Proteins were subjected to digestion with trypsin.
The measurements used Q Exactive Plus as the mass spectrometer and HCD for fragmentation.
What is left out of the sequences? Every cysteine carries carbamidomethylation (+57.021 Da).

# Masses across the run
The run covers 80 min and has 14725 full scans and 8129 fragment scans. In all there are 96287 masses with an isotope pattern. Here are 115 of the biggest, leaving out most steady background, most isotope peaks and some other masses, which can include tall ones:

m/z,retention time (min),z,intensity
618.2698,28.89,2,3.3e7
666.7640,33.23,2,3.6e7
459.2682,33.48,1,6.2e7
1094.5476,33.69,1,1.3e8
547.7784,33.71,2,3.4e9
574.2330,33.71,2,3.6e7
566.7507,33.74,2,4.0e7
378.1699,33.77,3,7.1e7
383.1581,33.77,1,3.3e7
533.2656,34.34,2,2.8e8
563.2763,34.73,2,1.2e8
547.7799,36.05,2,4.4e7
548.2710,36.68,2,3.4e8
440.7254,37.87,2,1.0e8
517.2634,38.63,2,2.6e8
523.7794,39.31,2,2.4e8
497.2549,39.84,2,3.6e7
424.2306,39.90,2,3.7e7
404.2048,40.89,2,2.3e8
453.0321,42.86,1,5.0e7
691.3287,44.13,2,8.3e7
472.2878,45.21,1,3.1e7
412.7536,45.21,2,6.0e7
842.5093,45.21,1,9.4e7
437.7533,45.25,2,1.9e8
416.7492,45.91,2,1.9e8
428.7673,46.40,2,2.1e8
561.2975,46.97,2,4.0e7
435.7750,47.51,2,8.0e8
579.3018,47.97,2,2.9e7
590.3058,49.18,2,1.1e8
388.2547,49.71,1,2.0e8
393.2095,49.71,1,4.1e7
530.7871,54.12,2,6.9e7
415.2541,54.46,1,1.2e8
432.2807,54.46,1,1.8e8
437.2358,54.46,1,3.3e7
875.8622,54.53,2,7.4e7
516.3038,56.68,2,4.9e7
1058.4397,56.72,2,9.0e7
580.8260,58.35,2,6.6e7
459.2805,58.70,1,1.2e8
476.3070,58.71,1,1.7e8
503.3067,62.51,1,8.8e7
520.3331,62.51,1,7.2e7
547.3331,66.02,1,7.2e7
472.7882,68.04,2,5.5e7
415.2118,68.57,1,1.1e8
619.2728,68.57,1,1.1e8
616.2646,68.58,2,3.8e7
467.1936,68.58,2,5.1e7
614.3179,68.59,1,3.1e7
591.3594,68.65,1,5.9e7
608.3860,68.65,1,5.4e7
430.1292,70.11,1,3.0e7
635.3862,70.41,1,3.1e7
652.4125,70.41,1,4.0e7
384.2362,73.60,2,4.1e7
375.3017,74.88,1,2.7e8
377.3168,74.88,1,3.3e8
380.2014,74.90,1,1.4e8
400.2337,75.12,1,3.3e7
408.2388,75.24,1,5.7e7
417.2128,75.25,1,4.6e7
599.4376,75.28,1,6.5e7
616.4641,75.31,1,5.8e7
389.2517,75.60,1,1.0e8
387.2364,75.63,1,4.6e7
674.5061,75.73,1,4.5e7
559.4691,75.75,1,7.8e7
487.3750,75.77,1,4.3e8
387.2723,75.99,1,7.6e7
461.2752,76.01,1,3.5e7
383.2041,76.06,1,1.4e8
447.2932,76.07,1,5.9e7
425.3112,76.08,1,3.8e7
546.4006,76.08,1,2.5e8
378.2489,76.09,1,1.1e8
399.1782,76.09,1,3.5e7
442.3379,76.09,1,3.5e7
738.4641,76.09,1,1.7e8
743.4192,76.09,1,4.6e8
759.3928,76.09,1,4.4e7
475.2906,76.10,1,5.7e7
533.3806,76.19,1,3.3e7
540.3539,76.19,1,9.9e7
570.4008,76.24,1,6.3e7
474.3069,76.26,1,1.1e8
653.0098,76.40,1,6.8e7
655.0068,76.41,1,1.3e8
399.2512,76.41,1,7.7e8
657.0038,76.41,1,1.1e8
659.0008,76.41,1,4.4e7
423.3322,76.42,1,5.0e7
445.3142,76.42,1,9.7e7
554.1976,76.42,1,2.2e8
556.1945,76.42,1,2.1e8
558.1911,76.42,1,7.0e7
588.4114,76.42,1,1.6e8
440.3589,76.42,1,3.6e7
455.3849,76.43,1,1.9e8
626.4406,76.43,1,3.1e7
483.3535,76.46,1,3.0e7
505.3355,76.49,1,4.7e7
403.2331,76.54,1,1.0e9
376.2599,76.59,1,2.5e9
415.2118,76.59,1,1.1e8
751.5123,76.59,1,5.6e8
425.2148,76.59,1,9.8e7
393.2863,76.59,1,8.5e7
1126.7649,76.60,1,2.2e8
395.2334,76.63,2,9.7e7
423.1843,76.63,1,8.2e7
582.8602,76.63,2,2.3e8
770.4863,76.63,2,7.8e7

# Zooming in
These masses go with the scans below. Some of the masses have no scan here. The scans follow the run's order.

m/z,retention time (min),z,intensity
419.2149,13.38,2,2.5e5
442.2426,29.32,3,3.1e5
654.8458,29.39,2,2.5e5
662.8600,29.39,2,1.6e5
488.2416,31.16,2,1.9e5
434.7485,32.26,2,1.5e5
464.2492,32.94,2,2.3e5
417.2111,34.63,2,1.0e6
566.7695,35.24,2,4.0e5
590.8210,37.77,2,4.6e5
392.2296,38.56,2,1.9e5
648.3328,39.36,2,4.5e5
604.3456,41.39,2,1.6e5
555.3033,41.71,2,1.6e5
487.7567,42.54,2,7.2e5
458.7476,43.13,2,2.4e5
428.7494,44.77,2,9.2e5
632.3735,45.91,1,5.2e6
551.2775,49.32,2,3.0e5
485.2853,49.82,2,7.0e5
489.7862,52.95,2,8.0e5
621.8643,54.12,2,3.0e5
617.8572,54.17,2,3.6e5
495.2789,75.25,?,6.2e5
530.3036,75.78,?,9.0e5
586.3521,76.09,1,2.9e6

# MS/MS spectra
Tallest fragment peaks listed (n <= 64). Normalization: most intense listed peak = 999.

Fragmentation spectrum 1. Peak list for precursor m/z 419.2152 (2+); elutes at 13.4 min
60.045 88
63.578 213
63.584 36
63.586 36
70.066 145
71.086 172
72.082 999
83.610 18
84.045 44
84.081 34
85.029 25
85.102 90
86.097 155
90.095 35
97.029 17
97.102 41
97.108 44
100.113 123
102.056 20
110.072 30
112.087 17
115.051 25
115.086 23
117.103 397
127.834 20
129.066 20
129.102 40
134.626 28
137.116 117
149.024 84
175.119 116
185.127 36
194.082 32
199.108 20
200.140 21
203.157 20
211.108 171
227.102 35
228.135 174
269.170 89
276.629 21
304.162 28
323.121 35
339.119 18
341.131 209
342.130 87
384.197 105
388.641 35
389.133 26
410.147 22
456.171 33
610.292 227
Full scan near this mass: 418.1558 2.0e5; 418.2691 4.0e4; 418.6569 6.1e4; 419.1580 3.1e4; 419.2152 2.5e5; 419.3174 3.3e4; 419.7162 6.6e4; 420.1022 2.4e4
Peptide call: VQPEDNK[+8.0142]
Assignment confidence: fairly high, 85%
Identified fragments: 72.08: imm V | 610.29: y5 | 228.14: b2 | 211.11: b2-NH3 | 70.07: imm P | 137.12: y1-H2O | 384.20: y3 | 269.17: y2 | 342.13: int(PED) | 84.05: imm E-H2O | 227.10: int(PE) | 456.17: int(PEDN) | 200.14: a2 | 199.11: int(PE-CO) | 102.06: imm E

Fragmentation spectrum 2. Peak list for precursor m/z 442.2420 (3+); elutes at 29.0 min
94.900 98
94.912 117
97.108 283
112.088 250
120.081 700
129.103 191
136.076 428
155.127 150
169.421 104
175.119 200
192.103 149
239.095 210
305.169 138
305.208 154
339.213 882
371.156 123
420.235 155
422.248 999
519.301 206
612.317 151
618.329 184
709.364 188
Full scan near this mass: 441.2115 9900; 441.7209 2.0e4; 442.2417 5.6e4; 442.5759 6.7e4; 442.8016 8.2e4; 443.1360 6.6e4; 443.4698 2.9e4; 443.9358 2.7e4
Peptide call: K[+8.0142]ADVPPPSADPSK[+8.0142]
Assignment confidence: high, 99%
Identified fragments: 422.25: b4 | 339.21: y3 | 519.30: b5 | 709.36: y7 | 612.32: y6 | 155.13: y1 | 305.17: b3-H2O | 371.16: int(PSAD)

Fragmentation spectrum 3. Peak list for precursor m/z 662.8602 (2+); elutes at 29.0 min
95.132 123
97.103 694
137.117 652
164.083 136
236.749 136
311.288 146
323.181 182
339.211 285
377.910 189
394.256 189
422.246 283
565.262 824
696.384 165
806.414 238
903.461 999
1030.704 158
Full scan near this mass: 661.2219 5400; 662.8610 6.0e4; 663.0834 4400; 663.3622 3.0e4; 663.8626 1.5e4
Peptide call: K[+8.0142]ADVPPPSADPSK[+8.0142]
Assignment confidence: fairly high, 90%
Identified fragments: 903.46: y9 | 565.26: int(PPPSAD) | 137.12: y1-H2O | 339.21: y3 | 422.25: b4 | 806.41: y8 | 323.18: b3 | 696.38: b7-NH3

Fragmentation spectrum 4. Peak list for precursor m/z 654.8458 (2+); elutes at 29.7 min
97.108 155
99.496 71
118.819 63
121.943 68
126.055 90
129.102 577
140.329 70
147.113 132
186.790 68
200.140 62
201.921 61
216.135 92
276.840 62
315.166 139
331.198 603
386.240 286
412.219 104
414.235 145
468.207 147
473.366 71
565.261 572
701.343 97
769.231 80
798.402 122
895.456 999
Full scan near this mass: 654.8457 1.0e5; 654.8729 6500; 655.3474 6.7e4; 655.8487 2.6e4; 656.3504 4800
Peptide call: KADVPPPSADPSK
Assignment confidence: high, 99%
Identified fragments: 895.46: y9 | 331.20: y3 | 129.10: y1-H2O | 565.26: int(PPPSAD) | 386.24: a4 | 468.21: int(PPSAD) | 414.24: b4 | 315.17: b3 | 147.11: y1 | 798.40: y8 | 701.34: y7 | 216.14: y2-H2O | 200.14: b2

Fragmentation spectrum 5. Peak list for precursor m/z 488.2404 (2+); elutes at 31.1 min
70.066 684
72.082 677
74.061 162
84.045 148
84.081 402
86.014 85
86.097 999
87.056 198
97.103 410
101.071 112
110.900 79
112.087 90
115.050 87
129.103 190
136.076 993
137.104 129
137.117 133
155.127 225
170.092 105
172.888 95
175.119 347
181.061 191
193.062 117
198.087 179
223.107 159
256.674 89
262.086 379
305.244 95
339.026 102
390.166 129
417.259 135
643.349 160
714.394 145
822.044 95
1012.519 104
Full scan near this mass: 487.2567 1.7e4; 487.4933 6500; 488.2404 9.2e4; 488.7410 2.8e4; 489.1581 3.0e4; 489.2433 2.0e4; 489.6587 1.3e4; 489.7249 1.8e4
Peptide call: NM[+15.9949]APEYVK[+8.0142]
Assignment confidence: high, 99%
Identified fragments: 136.08: imm Y | 70.07: imm P | 72.08: imm V | 262.09: b2 | 155.13: y1 | 87.06: a1 | 198.09: b2-CH4SO | 643.35: y5 | 84.05: imm E-H2O | 714.39: y6 | 417.26: y3 | 137.12: y1-H2O | 390.17: int(PEY)

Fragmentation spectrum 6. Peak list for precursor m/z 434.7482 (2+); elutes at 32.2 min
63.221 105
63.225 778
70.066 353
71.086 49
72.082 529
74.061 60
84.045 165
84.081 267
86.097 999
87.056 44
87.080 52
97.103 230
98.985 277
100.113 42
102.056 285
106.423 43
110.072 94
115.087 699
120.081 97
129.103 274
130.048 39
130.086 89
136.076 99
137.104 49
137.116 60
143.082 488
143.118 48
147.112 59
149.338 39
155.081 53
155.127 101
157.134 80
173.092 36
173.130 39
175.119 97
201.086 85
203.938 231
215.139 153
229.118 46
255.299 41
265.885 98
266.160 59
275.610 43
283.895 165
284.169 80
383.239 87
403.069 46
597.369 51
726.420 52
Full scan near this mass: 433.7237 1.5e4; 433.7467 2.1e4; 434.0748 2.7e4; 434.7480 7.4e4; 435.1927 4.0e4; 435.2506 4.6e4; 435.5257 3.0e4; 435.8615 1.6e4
Peptide call: AAETLVEK[+8.0142]
Assignment confidence: medium, 70%
Identified fragments: 86.10: imm L/I | 115.09: a2 | 72.08: imm V | 143.08: b2 | 102.06: imm E | 84.05: imm E-H2O | 155.13: y1 | 383.24: y3 | 284.17: y2 | 137.12: y1-H2O | 74.06: imm T | 266.16: y2-H2O | 726.42: y6 | 597.37: y5

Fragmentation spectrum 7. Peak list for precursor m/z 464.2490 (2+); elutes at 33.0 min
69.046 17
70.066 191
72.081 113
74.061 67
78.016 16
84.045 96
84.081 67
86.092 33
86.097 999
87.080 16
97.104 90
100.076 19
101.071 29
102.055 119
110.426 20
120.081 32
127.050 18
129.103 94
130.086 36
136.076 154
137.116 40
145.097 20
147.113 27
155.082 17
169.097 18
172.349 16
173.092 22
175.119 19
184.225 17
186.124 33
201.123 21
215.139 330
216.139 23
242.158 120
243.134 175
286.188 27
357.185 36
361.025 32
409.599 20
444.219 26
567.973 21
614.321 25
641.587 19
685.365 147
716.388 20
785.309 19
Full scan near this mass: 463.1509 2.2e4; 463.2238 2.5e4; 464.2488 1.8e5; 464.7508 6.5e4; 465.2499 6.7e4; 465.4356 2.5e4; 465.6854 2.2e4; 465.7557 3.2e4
Peptide call: LEAGLSDSK[+8.0142]
Assignment confidence: high, 99%
Identified fragments: 86.10: imm L/I | 215.14: a2 | 243.13: b2 | 685.37: y7 | 242.16: y2 | 102.06: imm E | 84.05: imm E-H2O | 137.12: y1-H2O | 357.19: y3 | 444.22: y4 | 614.32: y6 | 201.12: int(LS)

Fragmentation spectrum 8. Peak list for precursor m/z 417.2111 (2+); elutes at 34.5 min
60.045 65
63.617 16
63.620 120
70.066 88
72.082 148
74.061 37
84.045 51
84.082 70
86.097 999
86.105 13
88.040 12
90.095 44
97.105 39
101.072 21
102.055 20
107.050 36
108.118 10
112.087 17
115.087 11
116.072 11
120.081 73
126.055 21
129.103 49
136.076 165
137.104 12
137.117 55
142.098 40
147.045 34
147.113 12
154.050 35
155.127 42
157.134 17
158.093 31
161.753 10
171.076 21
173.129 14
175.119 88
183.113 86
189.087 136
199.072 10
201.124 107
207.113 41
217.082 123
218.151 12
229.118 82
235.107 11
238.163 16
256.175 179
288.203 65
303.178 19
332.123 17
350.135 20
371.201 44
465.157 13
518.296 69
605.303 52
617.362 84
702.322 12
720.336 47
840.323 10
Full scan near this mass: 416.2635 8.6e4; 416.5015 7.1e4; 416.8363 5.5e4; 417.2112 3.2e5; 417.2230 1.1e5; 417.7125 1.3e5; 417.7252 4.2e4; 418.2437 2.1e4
Peptide call: LDSFDTK[+8.0142]
Assignment confidence: high, 99%
Identified fragments: 86.10: imm L/I | 256.18: y2 | 189.09: int(DT-CO) | 217.08: int(DT) | 201.12: a2 | 229.12: b2 | 120.08: imm F | 60.05: imm S | 137.12: y1-H2O | 605.30: y5 | 720.34: y6 | 371.20: y3 | 155.13: y1 | 207.11: int(SF-CO) | 74.06: imm T | 350.14: int(DSF) | 332.12: int(DSF-H2O) | 238.16: y2-H2O | 88.04: imm D | 702.32: y6-H2O | 235.11: int(SF) | 199.07: int(DT-H2O)

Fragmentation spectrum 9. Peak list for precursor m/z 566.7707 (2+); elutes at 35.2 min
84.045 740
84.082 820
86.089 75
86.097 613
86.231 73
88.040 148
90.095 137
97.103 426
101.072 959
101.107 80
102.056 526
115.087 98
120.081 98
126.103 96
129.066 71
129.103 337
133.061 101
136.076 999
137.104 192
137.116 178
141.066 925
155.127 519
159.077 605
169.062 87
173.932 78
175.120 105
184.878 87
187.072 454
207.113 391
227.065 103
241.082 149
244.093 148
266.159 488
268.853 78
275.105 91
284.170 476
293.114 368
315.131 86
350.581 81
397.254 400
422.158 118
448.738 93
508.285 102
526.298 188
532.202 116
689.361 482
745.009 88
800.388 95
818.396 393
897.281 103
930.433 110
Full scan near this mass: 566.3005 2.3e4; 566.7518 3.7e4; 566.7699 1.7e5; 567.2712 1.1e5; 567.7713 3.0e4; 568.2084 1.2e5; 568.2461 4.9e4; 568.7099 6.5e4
Peptide call: ADQEYEIEK[+8.0142]
Assignment confidence: high, 99%
Identified fragments: 136.08: imm Y | 101.07: imm Q | 84.05: imm E-H2O | 86.10: imm L/I | 159.08: a2 | 102.06: imm E | 155.13: y1 | 266.16: y2-H2O | 689.36: y5 | 284.17: y2 | 187.07: b2 | 397.25: y3 | 293.11: int(EY) | 526.30: y4 | 137.12: y1-H2O | 244.09: int(DQ) | 88.04: imm D | 422.16: int(EYE) | 508.29: y4-H2O | 800.39: y6-H2O | 275.11: int(EY-H2O) | 169.06: b2-H2O | 315.13: b3

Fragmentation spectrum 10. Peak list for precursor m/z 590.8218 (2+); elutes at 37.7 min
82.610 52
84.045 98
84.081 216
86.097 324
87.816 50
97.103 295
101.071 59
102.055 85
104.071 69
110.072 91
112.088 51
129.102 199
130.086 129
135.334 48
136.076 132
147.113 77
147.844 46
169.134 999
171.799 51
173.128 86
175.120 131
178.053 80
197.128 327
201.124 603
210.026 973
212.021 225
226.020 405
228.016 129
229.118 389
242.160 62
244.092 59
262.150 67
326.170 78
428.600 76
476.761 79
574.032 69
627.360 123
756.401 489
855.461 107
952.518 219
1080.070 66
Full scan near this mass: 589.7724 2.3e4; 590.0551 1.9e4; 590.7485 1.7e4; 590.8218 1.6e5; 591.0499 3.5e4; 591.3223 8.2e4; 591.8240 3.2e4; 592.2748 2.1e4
Peptide call: VEPVEGSLQSK[+8.0142]
Assignment confidence: high, 99%
Identified fragments: 201.12: a2 | 756.40: y7 | 229.12: b2 | 86.10: imm L/I | 952.52: y9 | 627.36: y6 | 855.46: y8 | 84.05: imm E-H2O | 102.06: imm E | 476.76: y9²⁺ | 326.17: b3 | 242.16: y2 | 101.07: imm Q

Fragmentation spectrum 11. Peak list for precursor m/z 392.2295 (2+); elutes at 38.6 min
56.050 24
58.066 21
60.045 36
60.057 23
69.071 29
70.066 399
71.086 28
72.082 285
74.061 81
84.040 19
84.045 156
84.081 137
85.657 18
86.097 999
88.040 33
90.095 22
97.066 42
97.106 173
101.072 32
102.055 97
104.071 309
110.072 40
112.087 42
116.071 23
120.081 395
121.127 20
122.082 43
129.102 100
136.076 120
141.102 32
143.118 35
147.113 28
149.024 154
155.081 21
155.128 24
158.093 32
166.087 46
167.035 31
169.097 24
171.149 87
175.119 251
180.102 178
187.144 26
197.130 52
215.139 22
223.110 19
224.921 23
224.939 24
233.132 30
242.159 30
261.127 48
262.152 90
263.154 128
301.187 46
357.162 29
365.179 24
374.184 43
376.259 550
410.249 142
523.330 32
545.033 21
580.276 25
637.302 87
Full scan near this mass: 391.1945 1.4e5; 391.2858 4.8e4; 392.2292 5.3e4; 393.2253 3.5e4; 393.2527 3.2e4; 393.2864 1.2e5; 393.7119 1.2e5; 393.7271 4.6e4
Peptide call: not identified

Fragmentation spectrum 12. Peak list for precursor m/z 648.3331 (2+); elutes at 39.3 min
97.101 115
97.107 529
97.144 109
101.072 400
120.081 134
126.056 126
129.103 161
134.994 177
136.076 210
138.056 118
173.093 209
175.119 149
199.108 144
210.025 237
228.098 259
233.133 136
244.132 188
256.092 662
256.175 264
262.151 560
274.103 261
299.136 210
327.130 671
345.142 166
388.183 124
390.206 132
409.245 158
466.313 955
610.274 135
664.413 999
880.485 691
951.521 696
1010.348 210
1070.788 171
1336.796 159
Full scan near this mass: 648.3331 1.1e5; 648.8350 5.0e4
Peptide call: not identified

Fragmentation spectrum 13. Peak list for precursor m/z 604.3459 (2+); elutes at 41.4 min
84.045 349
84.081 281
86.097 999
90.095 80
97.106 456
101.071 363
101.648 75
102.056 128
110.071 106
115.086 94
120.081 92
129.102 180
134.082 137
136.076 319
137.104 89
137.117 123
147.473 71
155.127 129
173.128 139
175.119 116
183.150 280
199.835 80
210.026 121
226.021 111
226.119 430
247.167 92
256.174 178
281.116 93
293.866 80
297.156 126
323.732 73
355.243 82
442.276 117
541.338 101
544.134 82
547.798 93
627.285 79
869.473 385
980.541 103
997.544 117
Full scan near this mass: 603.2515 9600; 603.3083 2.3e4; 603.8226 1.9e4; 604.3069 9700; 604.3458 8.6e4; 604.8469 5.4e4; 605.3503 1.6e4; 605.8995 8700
Peptide call: LPQAQEVSVTK[+8.0142]
Assignment confidence: high, 99%
Identified fragments: 86.10: imm L/I | 869.47: y8 | 101.07: imm Q | 84.05: imm E-H2O | 183.15: a2 | 256.17: y2 | 155.13: y1 | 102.06: imm E | 297.16: int(PQA) | 137.12: y1-H2O | 997.54: y9 | 442.28: y4 | 541.34: y5 | 547.80: y10²⁺ | 355.24: y3

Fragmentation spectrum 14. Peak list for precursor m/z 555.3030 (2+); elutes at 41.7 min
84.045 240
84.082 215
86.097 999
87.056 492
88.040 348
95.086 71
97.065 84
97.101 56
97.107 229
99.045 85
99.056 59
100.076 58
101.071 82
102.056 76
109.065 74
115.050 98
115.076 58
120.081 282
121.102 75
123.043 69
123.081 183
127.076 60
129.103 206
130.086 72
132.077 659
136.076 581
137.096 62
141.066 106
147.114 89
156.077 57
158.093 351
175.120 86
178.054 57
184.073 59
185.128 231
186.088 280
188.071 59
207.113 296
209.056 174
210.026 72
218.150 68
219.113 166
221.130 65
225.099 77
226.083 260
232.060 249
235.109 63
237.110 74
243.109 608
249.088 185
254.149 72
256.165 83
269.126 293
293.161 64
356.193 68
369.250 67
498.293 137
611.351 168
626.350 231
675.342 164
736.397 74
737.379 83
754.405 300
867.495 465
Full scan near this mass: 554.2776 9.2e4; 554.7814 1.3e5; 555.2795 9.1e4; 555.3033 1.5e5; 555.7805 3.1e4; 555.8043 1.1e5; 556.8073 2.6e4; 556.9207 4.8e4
Peptide call: NQLQQELAR[+10.0083]
Assignment confidence: high, 99%
Identified fragments: 86.10: imm L/I | 243.11: b2 | 87.06: a1 | 867.50: y7 | 754.41: y6 | 226.08: b2-NH3 | 84.05: imm E-H2O | 626.35: y5 | 185.13: y1 | 498.29: y4 | 256.17: y2 | 737.38: y6-NH3 | 101.07: imm Q | 225.10: b2-H2O | 102.06: imm E | 736.40: y6-H2O | 356.19: b3 | 369.25: y3

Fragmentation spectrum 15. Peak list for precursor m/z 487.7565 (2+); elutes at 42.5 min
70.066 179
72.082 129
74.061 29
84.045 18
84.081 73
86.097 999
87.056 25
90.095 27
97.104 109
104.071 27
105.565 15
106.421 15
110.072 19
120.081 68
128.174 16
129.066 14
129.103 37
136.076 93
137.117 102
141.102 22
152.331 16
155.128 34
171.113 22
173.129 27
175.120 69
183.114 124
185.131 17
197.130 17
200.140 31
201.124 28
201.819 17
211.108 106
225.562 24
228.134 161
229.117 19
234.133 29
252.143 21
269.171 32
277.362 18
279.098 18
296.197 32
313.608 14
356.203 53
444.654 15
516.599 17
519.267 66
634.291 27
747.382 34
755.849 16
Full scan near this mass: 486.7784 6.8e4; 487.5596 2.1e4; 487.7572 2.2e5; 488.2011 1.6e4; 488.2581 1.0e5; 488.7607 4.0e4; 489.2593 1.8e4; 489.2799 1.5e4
Peptide call: LNLDYSNK[+8.0142]
Assignment confidence: high, 99%
Identified fragments: 86.10: imm L/I | 228.13: b2 | 211.11: b2-NH3 | 137.12: y1-H2O | 136.08: imm Y | 519.27: y4 | 356.20: y3 | 747.38: y6 | 155.13: y1 | 269.17: y2 | 200.14: a2 | 201.12: int(LD-CO) | 634.29: y5 | 87.06: imm N | 252.14: y2-NH3 | 229.12: int(LD) | 279.10: int(DY)

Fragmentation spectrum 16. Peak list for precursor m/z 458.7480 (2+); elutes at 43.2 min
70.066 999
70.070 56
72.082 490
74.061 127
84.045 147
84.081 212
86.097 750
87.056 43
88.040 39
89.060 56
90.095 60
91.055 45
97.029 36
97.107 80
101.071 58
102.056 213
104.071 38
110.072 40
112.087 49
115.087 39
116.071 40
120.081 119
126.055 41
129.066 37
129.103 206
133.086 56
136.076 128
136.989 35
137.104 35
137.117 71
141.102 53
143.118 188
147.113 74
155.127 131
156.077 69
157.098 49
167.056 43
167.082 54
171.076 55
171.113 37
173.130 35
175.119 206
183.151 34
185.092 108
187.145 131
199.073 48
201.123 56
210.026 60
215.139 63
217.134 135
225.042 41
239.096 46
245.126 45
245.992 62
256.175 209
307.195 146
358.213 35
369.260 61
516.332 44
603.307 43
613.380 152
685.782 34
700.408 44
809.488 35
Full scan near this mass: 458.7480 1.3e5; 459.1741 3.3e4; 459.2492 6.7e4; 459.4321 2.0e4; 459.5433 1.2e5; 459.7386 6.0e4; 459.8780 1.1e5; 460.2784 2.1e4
Peptide call: ESSPFLTK[+8.0142]
Assignment confidence: fairly high, 95%
Identified fragments: 70.07: imm P | 86.10: imm L/I | 102.06: a1 | 256.18: y2 | 613.38: y5 | 84.05: imm E-H2O | 307.20: y5²⁺ | 155.13: y1 | 187.15: int(LT-CO) | 74.06: imm T | 120.08: imm F | 185.09: int(SP) | 137.12: y1-H2O | 215.14: int(LT) | 369.26: y3 | 167.08: int(SP-H2O) | 157.10: int(SP-CO) | 199.07: b2-H2O | 700.41: y6 | 516.33: y4 | 358.21: int(PFL)

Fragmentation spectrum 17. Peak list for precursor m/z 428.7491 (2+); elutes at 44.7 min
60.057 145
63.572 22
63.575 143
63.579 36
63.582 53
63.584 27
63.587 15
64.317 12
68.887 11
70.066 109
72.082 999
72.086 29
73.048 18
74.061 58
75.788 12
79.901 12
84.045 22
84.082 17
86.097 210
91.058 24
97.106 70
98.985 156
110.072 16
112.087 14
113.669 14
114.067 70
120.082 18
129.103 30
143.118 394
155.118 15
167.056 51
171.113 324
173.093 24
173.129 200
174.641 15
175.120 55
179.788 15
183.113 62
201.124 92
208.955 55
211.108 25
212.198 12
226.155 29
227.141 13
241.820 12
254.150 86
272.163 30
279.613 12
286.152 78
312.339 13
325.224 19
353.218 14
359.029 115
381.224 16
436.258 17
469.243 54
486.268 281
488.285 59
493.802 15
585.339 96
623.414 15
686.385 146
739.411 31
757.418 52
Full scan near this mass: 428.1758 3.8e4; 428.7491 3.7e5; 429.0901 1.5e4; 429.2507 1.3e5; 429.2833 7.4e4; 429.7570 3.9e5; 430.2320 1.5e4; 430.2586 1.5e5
Peptide call: VATFR[+10.0083]SR[+10.0083]
Assignment confidence: low, 50%
Identified fragments: 72.08: imm V | 143.12: a2 | 171.11: b2 | 486.27: int(ATFR[+10.0083]) | 686.39: y5 | 585.34: b5 | 254.15: b3-H2O | 74.06: imm T | 757.42: y6 | 739.41: y6-H2O | 272.16: b3 | 173.09: int(AT) | 120.08: imm F

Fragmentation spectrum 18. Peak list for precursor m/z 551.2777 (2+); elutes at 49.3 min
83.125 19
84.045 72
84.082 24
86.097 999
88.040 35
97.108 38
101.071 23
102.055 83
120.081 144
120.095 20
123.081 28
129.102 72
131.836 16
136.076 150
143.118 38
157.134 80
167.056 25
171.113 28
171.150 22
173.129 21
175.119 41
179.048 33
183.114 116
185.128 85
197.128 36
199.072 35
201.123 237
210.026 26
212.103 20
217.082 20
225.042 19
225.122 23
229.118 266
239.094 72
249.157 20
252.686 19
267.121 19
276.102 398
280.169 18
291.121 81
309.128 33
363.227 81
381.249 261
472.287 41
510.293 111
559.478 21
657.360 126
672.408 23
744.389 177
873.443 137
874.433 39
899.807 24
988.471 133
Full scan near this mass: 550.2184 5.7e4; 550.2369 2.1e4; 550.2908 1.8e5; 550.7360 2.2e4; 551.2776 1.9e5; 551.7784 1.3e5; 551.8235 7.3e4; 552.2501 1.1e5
Peptide call: LDESFEPVR[+10.0083]
Assignment confidence: high, 99%
Identified fragments: 86.10: imm L/I | 229.12: b2 | 381.25: y3 | 201.12: a2 | 744.39: y6 | 120.08: imm F | 873.44: y7 | 988.47: y8 | 657.36: y5 | 510.29: y4 | 185.13: y1 | 102.06: imm E | 84.05: imm E-H2O | 197.13: int(PV) | 88.04: imm D | 199.07: int(ES-H2O) | 217.08: int(ES)

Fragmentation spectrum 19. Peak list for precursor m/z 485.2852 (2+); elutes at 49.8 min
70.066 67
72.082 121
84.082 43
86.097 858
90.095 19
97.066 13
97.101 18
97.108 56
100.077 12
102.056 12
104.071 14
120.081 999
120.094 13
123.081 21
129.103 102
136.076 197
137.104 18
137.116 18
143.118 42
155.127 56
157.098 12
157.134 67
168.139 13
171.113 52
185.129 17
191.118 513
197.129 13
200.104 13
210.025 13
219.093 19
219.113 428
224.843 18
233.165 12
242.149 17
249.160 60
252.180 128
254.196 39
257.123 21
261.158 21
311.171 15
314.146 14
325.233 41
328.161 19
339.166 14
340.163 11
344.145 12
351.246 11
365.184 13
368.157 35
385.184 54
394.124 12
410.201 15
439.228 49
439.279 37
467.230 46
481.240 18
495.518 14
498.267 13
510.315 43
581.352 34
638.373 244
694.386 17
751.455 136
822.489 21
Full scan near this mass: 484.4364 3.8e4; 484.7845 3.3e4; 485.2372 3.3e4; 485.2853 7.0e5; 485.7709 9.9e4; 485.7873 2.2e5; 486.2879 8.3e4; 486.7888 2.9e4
Peptide call: FALGAANAVK[+8.0142]
Assignment confidence: high, 99%
Identified fragments: 120.08: imm F | 86.10: imm L/I | 191.12: a2 | 219.11: b2 | 638.37: y7 | 751.46: y8 | 72.08: imm V | 157.13: int(AL-CO) | 155.13: y1 | 171.11: int(LG) | 510.32: y5 | 143.12: int(LG-CO) | 325.23: y3 | 254.20: y2 | 439.28: y4 | 581.35: y6 | 822.49: y9 | 257.12: int(AAN) | 328.16: int(AANA) | 137.12: y1-H2O | 185.13: int(AL) | 242.15: int(ALG) | 314.15: int(GAAN) | 200.10: int(GAA)

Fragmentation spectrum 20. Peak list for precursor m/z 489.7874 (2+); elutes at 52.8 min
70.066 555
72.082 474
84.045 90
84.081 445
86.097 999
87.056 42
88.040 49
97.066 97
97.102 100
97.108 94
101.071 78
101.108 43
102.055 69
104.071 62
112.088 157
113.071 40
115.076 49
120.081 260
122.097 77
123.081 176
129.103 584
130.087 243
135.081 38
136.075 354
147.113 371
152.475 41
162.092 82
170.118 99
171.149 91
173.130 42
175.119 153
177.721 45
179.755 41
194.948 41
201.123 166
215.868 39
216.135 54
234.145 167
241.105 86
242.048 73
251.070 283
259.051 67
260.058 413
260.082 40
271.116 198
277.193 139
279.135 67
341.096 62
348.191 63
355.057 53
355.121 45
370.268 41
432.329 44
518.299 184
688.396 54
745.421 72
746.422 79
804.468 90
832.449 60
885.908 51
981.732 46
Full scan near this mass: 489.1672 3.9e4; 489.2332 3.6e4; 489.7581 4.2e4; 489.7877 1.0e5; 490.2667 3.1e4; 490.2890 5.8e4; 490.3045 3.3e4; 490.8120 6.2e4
Peptide call: no confident match

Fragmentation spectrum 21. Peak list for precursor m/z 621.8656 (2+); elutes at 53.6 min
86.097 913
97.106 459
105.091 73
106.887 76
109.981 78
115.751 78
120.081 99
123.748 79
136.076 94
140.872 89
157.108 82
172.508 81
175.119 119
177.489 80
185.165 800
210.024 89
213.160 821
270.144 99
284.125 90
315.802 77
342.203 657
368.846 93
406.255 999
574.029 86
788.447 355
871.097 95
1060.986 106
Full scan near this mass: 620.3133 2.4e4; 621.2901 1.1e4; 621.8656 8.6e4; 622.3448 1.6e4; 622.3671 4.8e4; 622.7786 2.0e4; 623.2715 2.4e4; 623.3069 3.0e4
Peptide call: IVEIPGEVPPGK[+8.0142]
Assignment confidence: medium, 65%
Identified fragments: 406.26: y4 | 86.10: imm L/I | 213.16: b2 | 185.17: a2 | 342.20: b3 | 788.45: y8 | 284.13: int(PGE)

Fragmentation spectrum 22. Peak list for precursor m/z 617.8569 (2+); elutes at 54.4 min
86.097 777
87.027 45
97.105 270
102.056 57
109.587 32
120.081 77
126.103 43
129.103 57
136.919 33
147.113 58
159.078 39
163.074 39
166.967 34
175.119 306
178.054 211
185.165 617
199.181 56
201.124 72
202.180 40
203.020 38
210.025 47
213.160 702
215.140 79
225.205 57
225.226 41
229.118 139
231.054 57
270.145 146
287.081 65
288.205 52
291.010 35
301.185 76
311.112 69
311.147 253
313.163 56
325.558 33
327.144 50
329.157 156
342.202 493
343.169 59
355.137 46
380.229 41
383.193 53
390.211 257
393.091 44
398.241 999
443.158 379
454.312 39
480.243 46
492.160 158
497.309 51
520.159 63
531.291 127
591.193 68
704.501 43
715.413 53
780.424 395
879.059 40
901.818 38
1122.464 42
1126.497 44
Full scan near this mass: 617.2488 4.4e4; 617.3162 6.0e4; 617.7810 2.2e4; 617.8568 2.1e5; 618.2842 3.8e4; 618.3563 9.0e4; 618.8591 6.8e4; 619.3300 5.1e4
Peptide call: IVEIPGEVPPGK
Assignment confidence: high, 99%
Identified fragments: 398.24: y4 | 86.10: imm L/I | 213.16: b2 | 185.17: a2 | 342.20: b3 | 780.42: y8 | 229.12: int(VE) | 301.19: y3 | 201.12: int(VE-CO) | 147.11: y1 | 102.06: imm E | 129.10: y1-H2O | 383.19: int(PGEV) | 497.31: y5 | 480.24: int(PGEVP) | 380.23: y4-H2O

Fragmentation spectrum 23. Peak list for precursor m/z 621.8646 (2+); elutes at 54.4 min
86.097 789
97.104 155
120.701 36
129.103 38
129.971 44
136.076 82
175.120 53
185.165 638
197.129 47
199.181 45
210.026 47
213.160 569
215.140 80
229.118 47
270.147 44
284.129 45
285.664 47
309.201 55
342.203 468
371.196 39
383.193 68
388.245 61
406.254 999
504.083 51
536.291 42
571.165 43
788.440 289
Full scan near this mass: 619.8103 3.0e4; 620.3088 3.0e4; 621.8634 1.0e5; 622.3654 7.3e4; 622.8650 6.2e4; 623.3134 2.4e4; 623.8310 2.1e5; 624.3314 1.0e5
Compared with scan 22, the neutral mass is about 8.02 Da heavier. Shared peaks include scan 22's b2 and b3. Moved by the same mass: scan 22's y3 to 309.20, y4 to 406.25, y8 to 788.44.
Peptide call: IVEIPGEVPPGK[+8.0142]
Assignment confidence: fairly high, 85%
Identified fragments: 406.25: y4 | 86.10: imm L/I | 185.17: a2 | 213.16: b2 | 342.20: b3 | 788.44: y8 | 383.19: int(PGEV) | 388.25: y4-H2O | 309.20: y3 | 229.12: int(VE) | 197.13: int(VP)

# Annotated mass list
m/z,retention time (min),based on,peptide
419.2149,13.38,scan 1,VQPEDNK[+8.0142]
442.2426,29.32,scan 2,K[+8.0142]ADVPPPSADPSK[+8.0142]
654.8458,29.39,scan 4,KADVPPPSADPSK
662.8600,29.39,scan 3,K[+8.0142]ADVPPPSADPSK[+8.0142]
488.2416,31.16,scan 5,NM[+15.9949]APEYVK[+8.0142]
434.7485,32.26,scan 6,AAETLVEK[+8.0142] (uncertain)
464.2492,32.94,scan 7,LEAGLSDSK[+8.0142]
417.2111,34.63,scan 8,LDSFDTK[+8.0142]
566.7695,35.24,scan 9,ADQEYEIEK[+8.0142]
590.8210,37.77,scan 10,VEPVEGSLQSK[+8.0142]
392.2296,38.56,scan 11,not assigned
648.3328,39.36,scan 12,not assigned
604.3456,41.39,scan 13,LPQAQEVSVTK[+8.0142]
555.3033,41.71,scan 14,NQLQQELAR[+10.0083]
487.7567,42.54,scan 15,LNLDYSNK[+8.0142]
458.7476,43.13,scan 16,ESSPFLTK[+8.0142]
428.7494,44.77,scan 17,VATFR[+10.0083]SR[+10.0083] (uncertain)
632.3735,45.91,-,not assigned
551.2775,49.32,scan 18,LDESFEPVR[+10.0083]
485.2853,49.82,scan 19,FALGAANAVK[+8.0142]
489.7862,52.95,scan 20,not assigned
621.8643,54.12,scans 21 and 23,IVEIPGEVPPGK[+8.0142]
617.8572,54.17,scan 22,IVEIPGEVPPGK
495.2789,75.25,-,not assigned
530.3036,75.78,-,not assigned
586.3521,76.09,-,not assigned